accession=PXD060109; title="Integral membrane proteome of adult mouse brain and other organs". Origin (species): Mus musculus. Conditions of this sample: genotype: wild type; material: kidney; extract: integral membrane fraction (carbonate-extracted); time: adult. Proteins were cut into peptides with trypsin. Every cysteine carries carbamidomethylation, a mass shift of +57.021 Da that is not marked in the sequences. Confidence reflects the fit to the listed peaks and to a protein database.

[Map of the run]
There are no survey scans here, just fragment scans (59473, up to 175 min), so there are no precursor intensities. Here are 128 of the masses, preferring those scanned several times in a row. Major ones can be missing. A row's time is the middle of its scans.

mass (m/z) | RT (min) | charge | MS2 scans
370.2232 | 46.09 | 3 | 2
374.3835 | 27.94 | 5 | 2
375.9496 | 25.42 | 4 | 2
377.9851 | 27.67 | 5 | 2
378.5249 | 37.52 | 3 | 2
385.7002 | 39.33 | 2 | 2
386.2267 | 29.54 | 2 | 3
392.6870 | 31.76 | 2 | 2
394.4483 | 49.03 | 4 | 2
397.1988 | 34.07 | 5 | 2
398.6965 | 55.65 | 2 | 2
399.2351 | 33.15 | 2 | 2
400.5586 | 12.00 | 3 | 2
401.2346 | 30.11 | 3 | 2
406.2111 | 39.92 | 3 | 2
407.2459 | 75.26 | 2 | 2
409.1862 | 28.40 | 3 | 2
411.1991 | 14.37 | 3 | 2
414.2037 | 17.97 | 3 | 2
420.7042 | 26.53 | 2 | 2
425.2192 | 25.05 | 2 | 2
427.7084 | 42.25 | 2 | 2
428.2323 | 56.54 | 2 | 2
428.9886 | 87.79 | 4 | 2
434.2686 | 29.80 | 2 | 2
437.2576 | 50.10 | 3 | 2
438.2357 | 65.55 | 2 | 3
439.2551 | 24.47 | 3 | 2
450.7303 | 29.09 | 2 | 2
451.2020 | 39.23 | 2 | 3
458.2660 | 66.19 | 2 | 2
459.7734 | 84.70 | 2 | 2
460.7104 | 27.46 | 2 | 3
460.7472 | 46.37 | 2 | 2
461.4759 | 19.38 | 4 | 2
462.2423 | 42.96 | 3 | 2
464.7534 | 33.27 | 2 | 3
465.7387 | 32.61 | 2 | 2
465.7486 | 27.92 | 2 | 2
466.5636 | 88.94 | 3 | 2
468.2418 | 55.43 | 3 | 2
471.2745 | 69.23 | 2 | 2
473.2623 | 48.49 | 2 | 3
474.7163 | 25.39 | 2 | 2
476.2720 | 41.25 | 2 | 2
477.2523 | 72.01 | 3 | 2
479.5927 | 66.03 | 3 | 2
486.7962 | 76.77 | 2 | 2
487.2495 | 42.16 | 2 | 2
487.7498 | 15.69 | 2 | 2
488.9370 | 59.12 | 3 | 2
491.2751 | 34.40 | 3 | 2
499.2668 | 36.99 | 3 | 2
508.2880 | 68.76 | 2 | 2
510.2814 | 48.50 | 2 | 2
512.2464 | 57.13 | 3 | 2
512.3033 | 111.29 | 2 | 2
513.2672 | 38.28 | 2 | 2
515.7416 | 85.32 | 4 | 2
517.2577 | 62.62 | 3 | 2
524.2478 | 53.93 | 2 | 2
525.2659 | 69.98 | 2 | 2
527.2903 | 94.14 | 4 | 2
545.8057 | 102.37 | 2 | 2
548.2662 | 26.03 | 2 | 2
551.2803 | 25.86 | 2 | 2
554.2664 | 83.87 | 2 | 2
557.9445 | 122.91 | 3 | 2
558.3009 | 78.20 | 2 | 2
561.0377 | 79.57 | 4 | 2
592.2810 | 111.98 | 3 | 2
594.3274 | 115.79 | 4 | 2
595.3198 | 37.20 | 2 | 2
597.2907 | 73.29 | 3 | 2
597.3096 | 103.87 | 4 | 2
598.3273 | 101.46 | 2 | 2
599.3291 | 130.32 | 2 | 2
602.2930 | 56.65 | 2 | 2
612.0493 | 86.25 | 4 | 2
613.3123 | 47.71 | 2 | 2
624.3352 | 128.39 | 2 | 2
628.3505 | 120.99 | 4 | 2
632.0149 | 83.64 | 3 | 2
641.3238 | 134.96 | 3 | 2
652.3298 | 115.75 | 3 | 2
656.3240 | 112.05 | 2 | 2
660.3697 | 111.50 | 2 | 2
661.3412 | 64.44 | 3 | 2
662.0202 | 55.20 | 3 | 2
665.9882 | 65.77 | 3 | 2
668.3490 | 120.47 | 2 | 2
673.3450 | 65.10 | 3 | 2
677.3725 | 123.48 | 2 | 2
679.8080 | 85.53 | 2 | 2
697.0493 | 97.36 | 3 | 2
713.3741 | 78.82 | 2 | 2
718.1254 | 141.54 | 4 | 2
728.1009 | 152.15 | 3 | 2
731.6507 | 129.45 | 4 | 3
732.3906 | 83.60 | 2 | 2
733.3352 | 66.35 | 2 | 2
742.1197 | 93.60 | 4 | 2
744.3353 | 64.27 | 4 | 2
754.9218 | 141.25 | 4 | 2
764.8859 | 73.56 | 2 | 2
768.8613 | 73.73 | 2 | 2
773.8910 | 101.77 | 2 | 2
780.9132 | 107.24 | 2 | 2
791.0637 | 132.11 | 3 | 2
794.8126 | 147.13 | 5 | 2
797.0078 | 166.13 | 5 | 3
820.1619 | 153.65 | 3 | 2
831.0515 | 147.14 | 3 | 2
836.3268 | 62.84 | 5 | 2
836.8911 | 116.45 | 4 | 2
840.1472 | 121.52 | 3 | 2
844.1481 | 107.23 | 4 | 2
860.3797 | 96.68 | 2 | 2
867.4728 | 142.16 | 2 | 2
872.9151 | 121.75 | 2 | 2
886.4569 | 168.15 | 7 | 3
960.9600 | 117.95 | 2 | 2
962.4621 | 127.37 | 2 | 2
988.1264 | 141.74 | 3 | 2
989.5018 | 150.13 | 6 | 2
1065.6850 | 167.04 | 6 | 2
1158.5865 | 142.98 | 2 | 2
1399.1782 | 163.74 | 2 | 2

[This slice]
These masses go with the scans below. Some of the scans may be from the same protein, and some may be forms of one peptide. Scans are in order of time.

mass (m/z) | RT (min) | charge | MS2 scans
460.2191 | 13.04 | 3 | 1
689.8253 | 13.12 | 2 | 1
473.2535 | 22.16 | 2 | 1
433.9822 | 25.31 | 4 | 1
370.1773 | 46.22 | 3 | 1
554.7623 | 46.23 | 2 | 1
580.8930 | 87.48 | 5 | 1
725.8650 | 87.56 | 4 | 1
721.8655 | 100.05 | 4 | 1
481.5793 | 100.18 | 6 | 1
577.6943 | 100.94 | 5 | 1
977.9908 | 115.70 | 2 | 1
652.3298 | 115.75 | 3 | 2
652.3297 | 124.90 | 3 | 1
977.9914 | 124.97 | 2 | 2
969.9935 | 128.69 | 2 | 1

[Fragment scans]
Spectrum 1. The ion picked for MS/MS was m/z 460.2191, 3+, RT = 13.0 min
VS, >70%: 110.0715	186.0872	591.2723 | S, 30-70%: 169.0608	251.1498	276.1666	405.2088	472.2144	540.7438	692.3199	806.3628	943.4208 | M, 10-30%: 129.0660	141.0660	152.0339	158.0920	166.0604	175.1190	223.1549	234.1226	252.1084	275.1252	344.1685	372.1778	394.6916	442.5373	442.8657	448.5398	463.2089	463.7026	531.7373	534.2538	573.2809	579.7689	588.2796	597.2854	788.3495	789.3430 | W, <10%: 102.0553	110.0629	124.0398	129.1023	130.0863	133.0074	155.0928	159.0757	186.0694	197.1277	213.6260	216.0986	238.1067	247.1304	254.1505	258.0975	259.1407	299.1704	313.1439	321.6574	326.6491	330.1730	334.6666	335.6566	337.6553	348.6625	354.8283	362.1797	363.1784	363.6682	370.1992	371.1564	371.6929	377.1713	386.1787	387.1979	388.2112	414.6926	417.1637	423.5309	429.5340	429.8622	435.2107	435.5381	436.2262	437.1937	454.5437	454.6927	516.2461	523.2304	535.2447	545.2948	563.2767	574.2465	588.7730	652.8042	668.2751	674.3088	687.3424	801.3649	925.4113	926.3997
Sequence: GQLHHNTGEETR
Confidence: near certain
What each peak is:
  102.0553 imm(E)
  110.0715 imm(H)
  141.0660 internal TG-H2O
  158.0920 a2
  159.0757 internal TG
  169.0608 b2-NH3
  175.1190 y1
  186.0872 b2
  216.0986 internal NT
  223.1549 internal LH-CO
  247.1304 internal HH-CO
  251.1498 internal LH
  252.1084 internal HN
  259.1407 y2-NH3
  275.1252 internal HH
  276.1666 y2
  299.1704 b3
  335.6566 b6-NH3++
  337.6553 y6-H2O++
  344.1685 b6++
  386.1787 b7-NH3++
  387.1979 y3-H2O
  388.2112 internal LHH
  394.6916 b7++
  405.2088 y3
  414.6926 b8-NH3++
  417.1637 internal TGEE
  436.2262 b4
  454.5437 prec-NH3+++
  463.2089 y8-H2O++
  463.7026 y8-NH3++
  472.2144 y8++
  516.2461 y4-H2O
  531.7373 y9-H2O++
  534.2538 y4
  540.7438 y9++
  574.2465 y5-NH3
  588.2796 y10-H2O++
  588.7730 y10-NH3++
  591.2723 y5
  597.2854 y10++
  652.8042 y11-NH3++
  674.3088 y6-H2O
  692.3199 y6
  788.3495 y7-H2O
  789.3430 y7-NH3
  806.3628 y7
  925.4113 y8-H2O
  926.3997 y8-NH3
  943.4208 y8

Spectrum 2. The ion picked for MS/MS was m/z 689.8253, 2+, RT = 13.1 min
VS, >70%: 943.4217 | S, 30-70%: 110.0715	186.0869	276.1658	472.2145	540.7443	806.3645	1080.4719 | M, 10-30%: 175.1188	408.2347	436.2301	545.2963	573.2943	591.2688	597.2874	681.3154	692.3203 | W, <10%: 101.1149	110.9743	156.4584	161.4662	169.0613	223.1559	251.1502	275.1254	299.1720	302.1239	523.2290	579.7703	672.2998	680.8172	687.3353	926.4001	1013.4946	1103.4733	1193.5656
The same neutral mass as scan 1, in a different charge state and at about the same time. Recurring here: scan 1's y2, y5, y6, y7, y8, y8++, y9++ and y10++.
Sequence: GQLHHNTGEETR
Confidence: near certain
What each peak is:
  110.0715 imm(H)
  169.0613 b2-NH3
  175.1188 y1
  186.0869 b2
  223.1559 internal LH-CO
  251.1502 internal LH
  275.1254 internal HH
  276.1658 y2
  299.1720 b3
  408.2347 a4
  436.2301 b4
  472.2145 y8++
  540.7443 y9++
  545.2963 a5
  573.2943 b5
  591.2688 y5
  597.2874 y10++
  680.8172 prec-H2O++
  681.3154 prec-NH3++
  687.3353 b6
  692.3203 y6
  806.3645 y7
  926.4001 y8-NH3
  943.4217 y8
  1080.4719 y9
  1193.5656 y10

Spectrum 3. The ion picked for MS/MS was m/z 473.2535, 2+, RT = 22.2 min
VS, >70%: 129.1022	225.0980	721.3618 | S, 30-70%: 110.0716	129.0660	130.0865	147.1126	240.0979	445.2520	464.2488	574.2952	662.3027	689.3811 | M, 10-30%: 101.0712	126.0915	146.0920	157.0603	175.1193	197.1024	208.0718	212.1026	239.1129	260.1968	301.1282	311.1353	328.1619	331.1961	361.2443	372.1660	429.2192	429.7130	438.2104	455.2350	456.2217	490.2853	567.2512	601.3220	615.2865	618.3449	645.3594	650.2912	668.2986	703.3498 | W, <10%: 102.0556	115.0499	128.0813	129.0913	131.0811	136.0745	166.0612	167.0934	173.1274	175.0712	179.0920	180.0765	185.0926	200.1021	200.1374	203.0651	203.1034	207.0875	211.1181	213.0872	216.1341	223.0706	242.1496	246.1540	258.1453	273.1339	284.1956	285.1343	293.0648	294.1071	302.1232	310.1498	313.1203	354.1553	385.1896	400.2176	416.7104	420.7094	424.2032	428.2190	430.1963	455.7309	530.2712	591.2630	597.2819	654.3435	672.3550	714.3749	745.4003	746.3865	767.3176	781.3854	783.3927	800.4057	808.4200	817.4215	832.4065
Sequence: QQAQETLK
Confidence: near certain
What each peak is:
  101.0712 a1
  102.0556 imm(E)
  129.1022 y1-H2O
  130.0865 y1-NH3
  147.1126 y1
  239.1129 b2-H2O
  240.0979 b2-NH3
  260.1968 y2
  310.1498 b3-H2O
  311.1353 b3-NH3
  328.1619 b3
  361.2443 y3
  400.2176 y7-H2O++
  430.1963 internal AQET
  438.2104 b4-H2O
  456.2217 b4
  464.2488 prec-H2O++
  490.2853 y4
  567.2512 b5-H2O
  601.3220 y5-NH3
  618.3449 y5
  668.2986 b6-H2O
  672.3550 y6-NH3
  689.3811 y6
  781.3854 b7-H2O

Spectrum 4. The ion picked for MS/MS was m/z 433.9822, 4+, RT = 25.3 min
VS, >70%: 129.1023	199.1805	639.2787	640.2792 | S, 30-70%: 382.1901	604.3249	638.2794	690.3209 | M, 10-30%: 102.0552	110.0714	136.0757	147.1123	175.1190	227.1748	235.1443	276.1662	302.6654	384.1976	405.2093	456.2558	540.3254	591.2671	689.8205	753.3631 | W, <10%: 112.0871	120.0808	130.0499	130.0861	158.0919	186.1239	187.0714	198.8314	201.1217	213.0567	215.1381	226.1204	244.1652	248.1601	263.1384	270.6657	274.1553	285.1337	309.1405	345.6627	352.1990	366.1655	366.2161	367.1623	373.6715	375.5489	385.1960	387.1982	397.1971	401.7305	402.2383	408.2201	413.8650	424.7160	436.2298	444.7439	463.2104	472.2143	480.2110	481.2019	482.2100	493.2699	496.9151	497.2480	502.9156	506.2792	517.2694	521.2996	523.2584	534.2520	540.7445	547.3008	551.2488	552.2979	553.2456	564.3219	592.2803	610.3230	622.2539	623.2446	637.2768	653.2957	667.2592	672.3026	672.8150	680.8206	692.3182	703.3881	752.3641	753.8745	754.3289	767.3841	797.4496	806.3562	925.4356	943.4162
Compared with scan 2, the neutral mass is about 354.26 Da heavier. Shared peaks include scan 2's y1, y2, y5, y6, y7, y8, y8++ and y9++.
Sequence: ILKGQLHHNTGEETR
Confidence: near certain
What each peak is:
  102.0552 imm(E)
  110.0714 imm(H)
  112.0871 imm(R-NH3)
  158.0919 y1-NH3
  175.1190 y1
  199.1805 a2
  227.1748 b2
  276.1662 y2
  387.1982 y3-H2O
  405.2093 y3
  436.2298 internal GQLH
  463.2104 y8-H2O++
  472.2143 y8++
  502.9156 y13+++
  521.2996 b9++
  534.2520 y4
  540.7445 y9++
  591.2671 y5
  680.8206 y12-H2O++
  689.8205 y12++
  692.3182 y6
  753.8745 y13++
  806.3562 y7
  943.4162 y8

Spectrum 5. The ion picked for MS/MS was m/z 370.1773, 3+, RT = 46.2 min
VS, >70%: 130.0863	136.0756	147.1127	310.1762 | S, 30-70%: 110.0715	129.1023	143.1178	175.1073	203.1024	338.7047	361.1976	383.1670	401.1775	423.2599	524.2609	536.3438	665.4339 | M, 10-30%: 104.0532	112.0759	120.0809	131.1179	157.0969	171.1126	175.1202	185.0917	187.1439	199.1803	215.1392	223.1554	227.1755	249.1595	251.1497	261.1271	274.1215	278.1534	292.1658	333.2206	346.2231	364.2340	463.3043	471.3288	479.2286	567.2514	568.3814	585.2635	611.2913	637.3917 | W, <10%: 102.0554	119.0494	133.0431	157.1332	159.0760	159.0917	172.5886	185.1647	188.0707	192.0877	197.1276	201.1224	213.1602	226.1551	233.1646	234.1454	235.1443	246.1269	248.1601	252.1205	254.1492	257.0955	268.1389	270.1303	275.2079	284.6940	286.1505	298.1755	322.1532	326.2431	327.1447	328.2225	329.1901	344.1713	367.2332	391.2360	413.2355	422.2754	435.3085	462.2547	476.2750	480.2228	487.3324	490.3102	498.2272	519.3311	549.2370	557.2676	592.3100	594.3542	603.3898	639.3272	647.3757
Sequence: ERDPSYWR
Confidence: near certain
What each peak is:
  102.0554 a1
  136.0756 imm(Y)
  159.0917 imm(W)
  172.5886 y2-NH3++
  175.1202 y1
  192.0877 b3-H2O++
  268.1389 b2-H2O
  286.1505 b2
  344.1713 y2-NH3
  361.1976 y2
  383.1670 b3-H2O
  401.1775 b3
  480.2228 b4-H2O
  498.2272 b4
  524.2609 y3
  557.2676 a5
  567.2514 b5-H2O
  585.2635 b5
  611.2913 y4

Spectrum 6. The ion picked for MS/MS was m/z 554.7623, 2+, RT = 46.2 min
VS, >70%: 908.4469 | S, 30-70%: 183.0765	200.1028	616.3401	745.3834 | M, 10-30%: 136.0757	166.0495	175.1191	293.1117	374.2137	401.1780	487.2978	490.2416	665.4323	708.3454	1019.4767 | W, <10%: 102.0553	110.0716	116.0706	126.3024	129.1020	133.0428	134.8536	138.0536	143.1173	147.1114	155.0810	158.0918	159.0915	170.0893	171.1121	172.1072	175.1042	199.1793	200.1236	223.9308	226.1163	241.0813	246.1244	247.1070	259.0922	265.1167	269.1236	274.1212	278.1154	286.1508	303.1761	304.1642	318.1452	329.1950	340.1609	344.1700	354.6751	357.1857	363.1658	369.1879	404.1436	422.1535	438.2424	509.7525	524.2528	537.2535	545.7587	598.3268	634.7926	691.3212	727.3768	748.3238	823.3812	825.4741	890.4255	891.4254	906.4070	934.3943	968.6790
The same neutral mass as scan 5, at another charge and at about the same time. Recurring here: that scan's b2, b3, y1 and y3.
Sequence: ERDPSYWR
Confidence: near certain
What each peak is:
  102.0553 a1
  136.0757 imm(Y)
  158.0918 y1-NH3
  159.0915 imm(W)
  175.1191 y1
  269.1236 b2-NH3
  286.1508 b2
  344.1700 y2-NH3
  354.6751 y5++
  369.1879 internal RDP
  401.1780 b3
  490.2416 y7++
  524.2528 y3
  545.7587 prec-H2O++
  691.3212 y5-NH3
  708.3454 y5
  748.3238 b6
  823.3812 y6
  906.4070 a7
  934.3943 b7
Likely interfering peptide: AQYEEIAQR (2+, m/z 554.28): b2 200.1028, y2 303.1761, b3 363.1658, y3 374.2137, y4 487.2978, y5 616.3401, y6 745.3834, y7 908.4469

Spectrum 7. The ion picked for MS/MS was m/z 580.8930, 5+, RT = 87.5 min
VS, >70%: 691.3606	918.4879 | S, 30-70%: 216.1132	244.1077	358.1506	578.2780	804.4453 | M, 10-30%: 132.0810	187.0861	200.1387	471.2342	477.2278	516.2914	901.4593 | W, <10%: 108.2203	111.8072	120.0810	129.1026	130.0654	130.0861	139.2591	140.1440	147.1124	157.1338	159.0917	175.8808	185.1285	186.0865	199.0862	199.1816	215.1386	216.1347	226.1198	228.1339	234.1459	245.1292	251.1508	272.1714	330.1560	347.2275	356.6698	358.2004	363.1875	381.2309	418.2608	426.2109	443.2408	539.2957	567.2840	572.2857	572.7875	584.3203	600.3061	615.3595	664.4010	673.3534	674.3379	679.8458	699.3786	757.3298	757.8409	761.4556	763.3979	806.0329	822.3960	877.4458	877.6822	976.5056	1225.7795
Sequence: GQLHHNTGEETRLEM[Oxidation]DKFPFVALSK
Confidence: very likely
What each peak is:
  120.0810 imm(F)
  129.1026 y1-H2O
  130.0861 y1-NH3
  147.1124 y1
  186.0865 b2
  216.1347 y2-H2O
  234.1459 y2
  347.2275 y3
  381.2309 y7++
  418.2608 y4
  664.4010 y6
  761.4556 y7
Likely interfering peptide: GWNILTNSEK (2+, m/z 581.30): b2 244.1077, b3 358.1506, y3 363.1875, b4 471.2342, y4 477.2278, y5 578.2780, b5 584.3203, y6 691.3606, y7 804.4453, y8 918.4879

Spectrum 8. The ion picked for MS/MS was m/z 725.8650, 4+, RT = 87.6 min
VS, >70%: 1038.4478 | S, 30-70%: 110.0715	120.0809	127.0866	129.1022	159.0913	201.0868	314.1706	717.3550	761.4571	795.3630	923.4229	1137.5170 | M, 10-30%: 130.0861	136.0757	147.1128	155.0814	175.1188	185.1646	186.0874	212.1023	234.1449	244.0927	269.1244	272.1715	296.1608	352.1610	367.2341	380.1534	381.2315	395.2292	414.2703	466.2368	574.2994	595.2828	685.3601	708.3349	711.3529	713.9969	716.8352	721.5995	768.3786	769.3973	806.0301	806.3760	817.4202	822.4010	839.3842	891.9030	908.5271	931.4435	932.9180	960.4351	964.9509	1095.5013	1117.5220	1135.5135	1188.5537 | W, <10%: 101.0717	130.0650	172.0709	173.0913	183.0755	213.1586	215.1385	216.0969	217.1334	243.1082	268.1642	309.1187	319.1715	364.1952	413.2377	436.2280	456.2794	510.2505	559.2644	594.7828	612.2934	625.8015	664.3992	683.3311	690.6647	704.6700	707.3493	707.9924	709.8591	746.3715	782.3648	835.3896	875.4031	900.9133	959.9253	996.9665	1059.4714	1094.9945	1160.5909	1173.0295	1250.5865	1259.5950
Same neutral mass as scan 7, in a different charge state and at about the same time. Shared peaks include scan 7's b2, y1, y2, y6, y7 and y7++.
Sequence: GQLHHNTGEETRLEM[Oxidation]DKFPFVALSK
Confidence: very likely
What each peak is:
  101.0717 imm(Q)
  110.0715 imm(H)
  120.0809 imm(F)
  129.1022 y1-H2O
  130.0861 y1-NH3
  147.1128 y1
  186.0874 b2
  234.1449 y2
  381.2315 y7++
  436.2280 b4
  664.3992 y6
  713.9969 b18+++
  721.5995 prec-NH3++++
  761.4571 y7
  795.3630 b20+++
  822.4010 y21+++
  875.4031 b15++
  908.5271 y8
  932.9180 b16++
  996.9665 b17++
Likely interfering peptide: EALVDQAEEFSGR (2+, m/z 725.84): y1 175.1188, b2 201.0868, b3 314.1706, y3 319.1715, b4 413.2377, y5 595.2828, y8 923.4229, y9 1038.4478, y10 1137.5170

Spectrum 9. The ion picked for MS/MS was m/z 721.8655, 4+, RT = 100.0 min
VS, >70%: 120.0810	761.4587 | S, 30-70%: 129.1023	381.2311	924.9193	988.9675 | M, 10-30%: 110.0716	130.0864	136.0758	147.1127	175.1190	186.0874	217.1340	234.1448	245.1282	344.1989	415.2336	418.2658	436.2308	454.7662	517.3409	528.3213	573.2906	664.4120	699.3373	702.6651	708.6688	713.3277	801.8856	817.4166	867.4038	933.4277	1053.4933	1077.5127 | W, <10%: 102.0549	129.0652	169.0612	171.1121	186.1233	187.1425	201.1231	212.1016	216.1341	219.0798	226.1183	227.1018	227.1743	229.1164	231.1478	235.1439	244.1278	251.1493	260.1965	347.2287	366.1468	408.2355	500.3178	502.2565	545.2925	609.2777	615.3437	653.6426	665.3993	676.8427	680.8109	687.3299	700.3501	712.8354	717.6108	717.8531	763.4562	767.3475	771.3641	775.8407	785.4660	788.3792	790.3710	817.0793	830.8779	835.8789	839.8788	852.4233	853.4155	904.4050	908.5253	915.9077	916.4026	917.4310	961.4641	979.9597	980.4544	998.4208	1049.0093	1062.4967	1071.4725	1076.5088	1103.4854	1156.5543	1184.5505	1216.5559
Compared with scan 7, this peptide measures about 16.00 Da lighter. Recurring here: scan 7's b2, y1, y2, y3, y4, y7 and y7++.
Sequence: GQLHHNTGEETRLEMDKFPFVALSK
Confidence: near certain
What each peak is:
  102.0549 imm(E)
  110.0716 imm(H)
  120.0810 imm(F)
  129.1023 y1-H2O
  130.0864 y1-NH3
  147.1127 y1
  169.0612 b2-NH3
  171.1121 internal VA
  186.0874 b2
  201.1231 y4-NH3++
  216.1341 y2-H2O
  217.1340 internal FP-CO
  234.1448 y2
  244.1278 internal DK
  245.1282 internal FP
  251.1493 internal LH
  344.1989 internal PFV
  347.2287 y3
  381.2311 y7++
  408.2355 a4
  415.2336 internal PFVA
  418.2658 y4
  436.2308 b4
  454.7662 y8++
  528.3213 internal PFVAL
  545.2925 a5
  573.2906 b5
  687.3299 b6
  708.6688 b18+++
  717.6108 prec-NH3++++
  761.4587 y7
  788.3792 b7
  801.8856 b14++
  817.0793 y21+++
  817.4166 y21+++ isotope
  867.4038 b15++
  908.5253 y8
  915.9077 b16-H2O++
  916.4026 b16-NH3++
  924.9193 b16++
  979.9597 b17-H2O++
  980.4544 b17-NH3++
  988.9675 b17++
  1053.4933 b18-H2O++
  1062.4967 b18++
  1103.4854 b10
  1184.5505 b20++

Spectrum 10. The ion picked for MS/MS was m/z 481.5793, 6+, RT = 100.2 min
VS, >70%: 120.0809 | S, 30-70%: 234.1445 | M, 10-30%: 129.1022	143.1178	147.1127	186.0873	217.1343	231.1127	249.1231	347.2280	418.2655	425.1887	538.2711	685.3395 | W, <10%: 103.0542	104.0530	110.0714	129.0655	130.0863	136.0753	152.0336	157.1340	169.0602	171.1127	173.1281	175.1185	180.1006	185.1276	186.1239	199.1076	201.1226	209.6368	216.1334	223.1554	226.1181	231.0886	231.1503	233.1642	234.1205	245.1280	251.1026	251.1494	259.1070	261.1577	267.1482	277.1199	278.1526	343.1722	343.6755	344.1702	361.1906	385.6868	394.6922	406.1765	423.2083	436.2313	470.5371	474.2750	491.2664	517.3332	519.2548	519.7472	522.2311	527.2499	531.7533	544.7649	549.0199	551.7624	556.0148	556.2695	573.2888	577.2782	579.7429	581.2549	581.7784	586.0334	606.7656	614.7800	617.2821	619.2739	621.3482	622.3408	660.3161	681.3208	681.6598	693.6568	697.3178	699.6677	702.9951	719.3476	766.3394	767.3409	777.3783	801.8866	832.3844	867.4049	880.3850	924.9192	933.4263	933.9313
Same neutral mass as scan 9, in a different charge state and at about the same time. Recurring here: that scan's b5, b14++, b15++, b16++, y1, y2, y3 and y4.
Sequence: GQLHHNTGEETRLEMDKFPFVALSK
Confidence: near certain
What each peak is:
  104.0530 imm(M)
  110.0714 imm(H)
  120.0809 imm(F)
  129.1022 y1-H2O
  130.0863 y1-NH3
  143.1178 internal VA-CO
  147.1127 y1
  157.1340 internal AL-CO
  169.0602 b2-NH3
  171.1127 internal VA
  185.1276 internal AL
  186.0873 b2
  201.1226 y4-NH3++
  209.6368 y4++
  216.1334 y2-H2O
  217.1343 internal FP-CO
  223.1554 internal LH-CO
  234.1445 y2
  245.1280 internal FP
  251.1494 internal LH
  344.1702 b6++
  347.2280 y3
  385.6868 b7-H2O++
  394.6922 b7++
  418.2655 y4
  423.2083 b8++
  436.2313 b4
  491.2664 internal FPFV
  517.3332 y5
  573.2888 b5
  801.8866 b14++
  867.4049 b15++
  924.9192 b16++

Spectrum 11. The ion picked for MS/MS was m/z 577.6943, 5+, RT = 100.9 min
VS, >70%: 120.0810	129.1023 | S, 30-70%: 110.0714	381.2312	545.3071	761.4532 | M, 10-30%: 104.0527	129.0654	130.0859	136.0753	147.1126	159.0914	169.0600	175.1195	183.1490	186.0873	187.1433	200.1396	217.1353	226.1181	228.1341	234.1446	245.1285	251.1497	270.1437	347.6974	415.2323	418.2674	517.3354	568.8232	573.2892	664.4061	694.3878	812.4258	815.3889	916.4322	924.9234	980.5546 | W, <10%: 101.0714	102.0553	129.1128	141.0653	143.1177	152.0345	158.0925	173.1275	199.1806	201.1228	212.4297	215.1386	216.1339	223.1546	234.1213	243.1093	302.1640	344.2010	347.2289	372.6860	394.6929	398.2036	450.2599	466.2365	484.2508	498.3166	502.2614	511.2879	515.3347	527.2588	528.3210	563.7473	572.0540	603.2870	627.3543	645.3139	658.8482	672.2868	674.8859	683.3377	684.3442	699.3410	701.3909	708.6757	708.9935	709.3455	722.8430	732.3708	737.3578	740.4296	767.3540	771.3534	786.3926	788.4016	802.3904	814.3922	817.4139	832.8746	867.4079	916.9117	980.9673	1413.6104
The same neutral mass as scan 9, at another charge. The peaks in common include that scan's b16++, b18+++, y1, y2, y3, y4, y7 and y7++.
Sequence: GQLHHNTGEETRLEMDKFPFVALSK
Confidence: near certain
What each peak is:
  101.0714 imm(Q)
  102.0553 imm(E)
  104.0527 imm(M)
  110.0714 imm(H)
  120.0810 imm(F)
  129.1023 y1-H2O
  129.1128 imm(R)
  130.0859 y1-NH3
  147.1126 y1
  158.0925 a2
  169.0600 b2-NH3
  186.0873 b2
  201.1228 y4-NH3++
  216.1339 y2-H2O
  234.1446 y2
  347.2289 y3
  381.2312 y7++
  394.6929 b7++
  415.2323 internal PFVA
  418.2674 y4
  517.3354 y5
  528.3210 internal PFVAL
  573.2892 b5
  664.4061 y6
  708.6757 b18+++
  737.3578 b13++
  761.4532 y7
  771.3534 b7-NH3
  867.4079 b15++
  924.9234 b16++

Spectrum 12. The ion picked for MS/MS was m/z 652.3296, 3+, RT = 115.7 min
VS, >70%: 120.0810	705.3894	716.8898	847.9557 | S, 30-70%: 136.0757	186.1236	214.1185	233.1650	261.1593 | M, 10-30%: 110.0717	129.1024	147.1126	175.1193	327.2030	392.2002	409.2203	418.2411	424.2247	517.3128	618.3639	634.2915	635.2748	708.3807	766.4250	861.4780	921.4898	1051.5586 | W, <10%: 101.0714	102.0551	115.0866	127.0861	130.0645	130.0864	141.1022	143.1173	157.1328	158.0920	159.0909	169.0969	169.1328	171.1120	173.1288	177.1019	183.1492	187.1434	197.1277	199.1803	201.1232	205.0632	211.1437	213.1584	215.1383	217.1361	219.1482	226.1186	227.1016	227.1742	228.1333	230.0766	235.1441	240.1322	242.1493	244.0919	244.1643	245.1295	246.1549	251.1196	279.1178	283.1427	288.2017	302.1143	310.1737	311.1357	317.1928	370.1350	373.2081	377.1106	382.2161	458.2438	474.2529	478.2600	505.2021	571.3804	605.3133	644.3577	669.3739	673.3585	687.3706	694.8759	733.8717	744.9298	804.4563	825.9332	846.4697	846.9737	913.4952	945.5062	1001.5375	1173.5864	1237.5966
Sequence: NVIMFLGDGM[Oxidation]GVSTVTAAR
Confidence: near certain
What each peak is:
  120.0810 imm(F)
  158.0920 y1-NH3
  175.1193 y1
  186.1236 a2
  214.1185 b2
  230.0766 internal GDG
  246.1549 y2
  310.1737 b3-NH3
  317.1928 y3
  327.2030 b3
  373.2081 internal TVTA
  377.1106 internal GDGM[Oxidation]
  392.2002 internal IMF
  418.2411 y4
  458.2438 b4
  517.3128 y5
  605.3133 b5
  618.3639 y6
  687.3706 y7-H2O
  705.3894 y7
  804.4563 y8
  861.4780 y9
  1001.5375 y11-CH4SO
  1173.5864 y13-CH4SO
  1237.5966 y13

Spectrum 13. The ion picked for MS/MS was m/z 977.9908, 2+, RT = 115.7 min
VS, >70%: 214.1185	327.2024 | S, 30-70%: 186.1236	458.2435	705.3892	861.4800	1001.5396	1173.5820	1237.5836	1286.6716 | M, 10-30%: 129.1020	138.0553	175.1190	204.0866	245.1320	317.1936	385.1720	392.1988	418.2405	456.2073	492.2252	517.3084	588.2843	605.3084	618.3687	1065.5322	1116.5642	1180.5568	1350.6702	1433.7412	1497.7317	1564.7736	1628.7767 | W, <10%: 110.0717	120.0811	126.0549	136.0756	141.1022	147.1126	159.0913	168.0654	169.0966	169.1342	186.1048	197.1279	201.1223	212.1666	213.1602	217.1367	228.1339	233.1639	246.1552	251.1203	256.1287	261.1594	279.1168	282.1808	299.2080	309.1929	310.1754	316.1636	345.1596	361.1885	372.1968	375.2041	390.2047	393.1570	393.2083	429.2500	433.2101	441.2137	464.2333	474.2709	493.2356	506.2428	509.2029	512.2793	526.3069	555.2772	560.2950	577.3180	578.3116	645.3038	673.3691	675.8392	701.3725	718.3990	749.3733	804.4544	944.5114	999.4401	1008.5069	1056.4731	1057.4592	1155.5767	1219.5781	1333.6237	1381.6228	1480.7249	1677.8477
Same neutral mass as scan 12, in a different charge state and at about the same time. Shared peaks include that scan's y2, y3, y4, y5, y7, y8, y9 and y13.
Sequence: NVIMFLGDGM[Oxidation]GVSTVTAAR
Confidence: near certain
What each peak is:
  120.0811 imm(F)
  175.1190 y1
  186.1236 a2
  201.1223 internal TV
  213.1602 internal VI
  214.1185 b2
  217.1367 internal IM-CO
  233.1639 internal FL-CO
  245.1320 internal IM
  246.1552 y2
  251.1203 internal MF-CO
  261.1594 internal FL
  279.1168 internal MF
  299.2080 a3
  309.1929 b3-H2O
  310.1754 b3-NH3
  317.1936 y3
  327.2024 b3
  392.1988 internal IMF
  418.2405 y4
  433.2101 internal FLGD
  441.2137 b4-NH3
  458.2435 b4
  517.3084 y5
  577.3180 a5
  588.2843 b5-NH3
  605.3084 b5
  675.8392 y14++
  701.3725 b6-NH3
  705.3892 y7
  718.3990 b6
  749.3733 y15++
  804.4544 y8
  861.4800 y9
  944.5114 y10-CH4SO
  1001.5396 y11-CH4SO
  1008.5069 y10
  1065.5322 y11
  1116.5642 y12-CH4SO
  1173.5820 y13-CH4SO
  1180.5568 y12
  1219.5781 y13-H2O
  1237.5836 y13
  1286.6716 y14-CH4SO
  1350.6702 y14
  1433.7412 y15-CH4SO
  1480.7249 y15-NH3
  1497.7317 y15
  1564.7736 y16-CH4SO
  1628.7767 y16

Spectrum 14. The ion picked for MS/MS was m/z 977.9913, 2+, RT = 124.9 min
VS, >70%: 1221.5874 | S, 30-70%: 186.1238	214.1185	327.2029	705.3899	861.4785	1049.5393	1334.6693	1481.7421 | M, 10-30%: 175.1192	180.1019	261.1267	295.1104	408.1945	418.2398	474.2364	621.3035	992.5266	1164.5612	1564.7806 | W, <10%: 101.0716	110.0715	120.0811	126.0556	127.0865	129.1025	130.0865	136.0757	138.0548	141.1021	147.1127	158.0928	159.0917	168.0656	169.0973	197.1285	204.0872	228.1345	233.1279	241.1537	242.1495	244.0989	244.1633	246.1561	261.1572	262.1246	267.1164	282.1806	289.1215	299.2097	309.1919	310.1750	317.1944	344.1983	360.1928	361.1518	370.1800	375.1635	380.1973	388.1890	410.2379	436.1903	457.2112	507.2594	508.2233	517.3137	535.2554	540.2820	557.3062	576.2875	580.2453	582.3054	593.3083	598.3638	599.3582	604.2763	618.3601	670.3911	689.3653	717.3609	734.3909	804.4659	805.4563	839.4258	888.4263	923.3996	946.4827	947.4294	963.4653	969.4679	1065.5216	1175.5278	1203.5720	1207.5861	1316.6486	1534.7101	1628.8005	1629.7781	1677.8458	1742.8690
Same precursor as scan 13, but 9 min later. A modification may sit on another residue here, which would move the fragments between the two sites. The peaks in common include scan 13's y2, y3, y4, y5, y7, y8, y9 and y16.
Sequence: NVIM[Oxidation]FLGDGMGVSTVTAAR
Confidence: near certain
What each peak is:
  120.0811 imm(F)
  158.0928 y1-NH3
  175.1192 y1
  186.1238 a2
  214.1185 b2
  246.1561 y2
  261.1267 internal IM[Oxidation]
  267.1164 internal M[Oxidation]F-CO
  295.1104 internal M[Oxidation]F
  299.2097 a3
  309.1919 b3-H2O
  310.1750 b3-NH3
  317.1944 y3
  327.2029 b3
  360.1928 internal VIM[Oxidation]
  408.1945 internal IM[Oxidation]F
  410.2379 b4-CH4SO
  418.2398 y4
  457.2112 b4-NH3
  474.2364 b4
  517.3137 y5
  557.3062 b5-CH4SO
  593.3083 a5
  604.2763 b5-NH3
  618.3601 y6
  621.3035 b5
  670.3911 b6-CH4SO
  705.3899 y7
  717.3609 b6-NH3
  734.3909 b6
  804.4659 y8
  861.4785 y9
  888.4263 b8-H2O
  963.4653 b9
  969.4679 prec-NH3++
  992.5266 y10
  1049.5393 y11
  1164.5612 y12
  1203.5720 y13-H2O
  1221.5874 y13
  1316.6486 y14-H2O
  1334.6693 y14
  1481.7421 y15
  1564.7806 y16-CH4SO
  1628.8005 y16

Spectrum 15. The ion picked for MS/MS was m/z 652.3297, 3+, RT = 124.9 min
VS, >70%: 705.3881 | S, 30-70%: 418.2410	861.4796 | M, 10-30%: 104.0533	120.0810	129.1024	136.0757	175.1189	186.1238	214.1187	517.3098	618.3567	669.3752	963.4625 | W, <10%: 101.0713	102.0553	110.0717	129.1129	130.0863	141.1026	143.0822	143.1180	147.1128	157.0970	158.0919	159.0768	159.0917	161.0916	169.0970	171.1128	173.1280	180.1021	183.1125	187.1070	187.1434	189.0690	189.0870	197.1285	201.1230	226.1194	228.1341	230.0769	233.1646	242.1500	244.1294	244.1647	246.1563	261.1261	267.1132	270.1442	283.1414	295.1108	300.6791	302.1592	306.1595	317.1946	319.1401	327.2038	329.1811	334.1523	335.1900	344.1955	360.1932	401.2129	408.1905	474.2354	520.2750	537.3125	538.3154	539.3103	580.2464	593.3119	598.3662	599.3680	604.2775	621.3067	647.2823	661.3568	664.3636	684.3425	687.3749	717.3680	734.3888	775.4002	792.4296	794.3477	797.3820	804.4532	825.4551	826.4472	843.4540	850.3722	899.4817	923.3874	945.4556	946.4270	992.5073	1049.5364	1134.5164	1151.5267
Same neutral mass as scan 13, at another charge, but 9 min later. A modification may sit on another residue here, which would move the fragments between the two sites. Recurring here: that scan's y1, y2, y3, y4, y5, y7, y8 and y9.
Sequence: NVIM[Oxidation]FLGDGMGVSTVTAAR
Confidence: near certain
What each peak is:
  104.0533 imm(M)
  120.0810 imm(F)
  129.1024 internal GV-CO
  129.1129 imm(R)
  143.0822 internal AA
  143.1180 internal LG-CO
  157.0970 internal GV
  158.0919 y1-NH3
  161.0916 internal ST-CO
  169.0970 internal VS-H2O
  171.1128 internal LG
  173.1280 internal TV-CO
  175.1189 y1
  183.1125 internal TV-H2O
  186.1238 a2
  187.1070 internal VS
  189.0690 internal GM
  189.0870 internal ST
  201.1230 internal TV
  214.1187 b2
  226.1194 internal GVS-H2O
  230.0769 internal GDG
  244.1294 internal GVS
  246.1563 y2
  261.1261 internal IM[Oxidation]
  295.1108 internal M[Oxidation]F
  300.6791 y6-H2O++
  317.1946 y3
  327.2038 b3
  344.1955 y7-H2O++
  360.1932 internal VIM[Oxidation]
  401.2129 y4-NH3
  418.2410 y4
  474.2354 b4
  517.3098 y5
  593.3119 a5
  604.2775 b5-NH3
  618.3567 y6
  621.3067 b5
  687.3749 y7-H2O
  705.3881 y7
  717.3680 b6-NH3
  734.3888 b6
  804.4532 y8
  861.4796 y9
  945.4556 b9-H2O
  946.4270 b9-NH3
  963.4625 b9
  1049.5364 y11
  1151.5267 b11

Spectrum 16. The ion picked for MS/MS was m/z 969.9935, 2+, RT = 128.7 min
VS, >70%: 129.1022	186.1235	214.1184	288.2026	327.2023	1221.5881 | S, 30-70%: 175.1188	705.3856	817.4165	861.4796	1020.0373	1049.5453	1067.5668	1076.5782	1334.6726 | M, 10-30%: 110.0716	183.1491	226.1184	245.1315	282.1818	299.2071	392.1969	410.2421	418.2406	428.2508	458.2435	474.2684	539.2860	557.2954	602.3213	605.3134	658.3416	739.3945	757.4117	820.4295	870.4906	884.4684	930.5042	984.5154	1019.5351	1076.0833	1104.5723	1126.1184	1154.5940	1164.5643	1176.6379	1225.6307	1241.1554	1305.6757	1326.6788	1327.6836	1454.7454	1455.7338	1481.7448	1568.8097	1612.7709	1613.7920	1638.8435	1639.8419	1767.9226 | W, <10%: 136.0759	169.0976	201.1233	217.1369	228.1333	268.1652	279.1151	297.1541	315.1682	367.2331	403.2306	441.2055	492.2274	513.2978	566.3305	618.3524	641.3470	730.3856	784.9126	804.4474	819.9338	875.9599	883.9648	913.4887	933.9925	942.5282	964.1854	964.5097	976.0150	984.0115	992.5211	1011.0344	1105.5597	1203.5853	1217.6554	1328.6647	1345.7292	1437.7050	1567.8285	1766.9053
Compared with scan 12, the neutral mass is about 15.99 Da lighter. Recurring here: scan 12's b4, b5, y1, y4, y6, y7, y8 and y9. Shifted by that mass: that scan's y13 to 1221.5881.
Sequence: NVIMFLGDGMGVSTVTAAR
Confidence: near certain
What each peak is:
  175.1188 y1
  186.1235 a2
  214.1184 b2
  299.2071 a3
  327.2023 b3
  392.1969 internal IMF
  418.2406 y4
  458.2435 b4
  605.3134 b5
  618.3524 y6
  705.3856 y7
  757.4117 b7-H2O
  804.4474 y8
  861.4796 y9
  992.5211 y10
  1049.5453 y11
  1164.5643 y12
  1203.5853 y13-H2O
  1221.5881 y13
  1334.6726 y14
  1481.7448 y15
  1612.7709 y16
Likely interfering peptide: LGKEETVLATVQALQTASHLSQQADLR (3+, m/z 969.86): y2 288.2026, y3 403.2306, b4 428.2508, y4 474.2684, b5 557.2954, y5 602.3213, b6 658.3416, y6 730.3856, y7 817.4165, b8 870.4906, y8 930.5042, y10 1154.5940, y11 1225.6307, y12 1326.6788, y16 1766.9053

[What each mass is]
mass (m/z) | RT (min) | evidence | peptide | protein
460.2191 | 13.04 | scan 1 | GQLHHNTGEETR | Alpl
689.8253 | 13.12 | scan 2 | GQLHHNTGEETR | Alpl
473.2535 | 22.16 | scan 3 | QQAQETLK | Alpl
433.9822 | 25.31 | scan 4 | ILKGQLHHNTGEETR | Alpl
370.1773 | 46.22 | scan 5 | ERDPSYWR | Alpl
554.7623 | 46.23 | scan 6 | ERDPSYWR | Alpl
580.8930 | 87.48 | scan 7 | GQLHHNTGEETRLEM[Oxidation]DKFPFVALSK | Alpl
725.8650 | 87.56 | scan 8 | GQLHHNTGEETRLEM[Oxidation]DKFPFVALSK | Alpl
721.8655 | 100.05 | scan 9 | GQLHHNTGEETRLEMDKFPFVALSK | Alpl
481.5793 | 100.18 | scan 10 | GQLHHNTGEETRLEMDKFPFVALSK | Alpl
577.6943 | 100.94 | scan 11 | GQLHHNTGEETRLEMDKFPFVALSK | Alpl
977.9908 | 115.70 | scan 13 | NVIMFLGDGM[Oxidation]GVSTVTAAR | Alpl
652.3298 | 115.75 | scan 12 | NVIMFLGDGM[Oxidation]GVSTVTAAR | Alpl
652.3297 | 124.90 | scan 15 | NVIM[Oxidation]FLGDGMGVSTVTAAR | Alpl
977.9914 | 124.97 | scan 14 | NVIM[Oxidation]FLGDGMGVSTVTAAR | Alpl
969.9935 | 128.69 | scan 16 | NVIMFLGDGMGVSTVTAAR | Alpl

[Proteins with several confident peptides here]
- Scans 1, 2, 3, 4, 5, 6, 7, 8, 9, 10, 11, 12, 13, 14, 15 and 16: 6 peptides of Alkaline phosphatase, tissue-nonspecific isozyme (Alpl, P09242). These scans cover residues 23-38 and 53-99 of its 524 residues.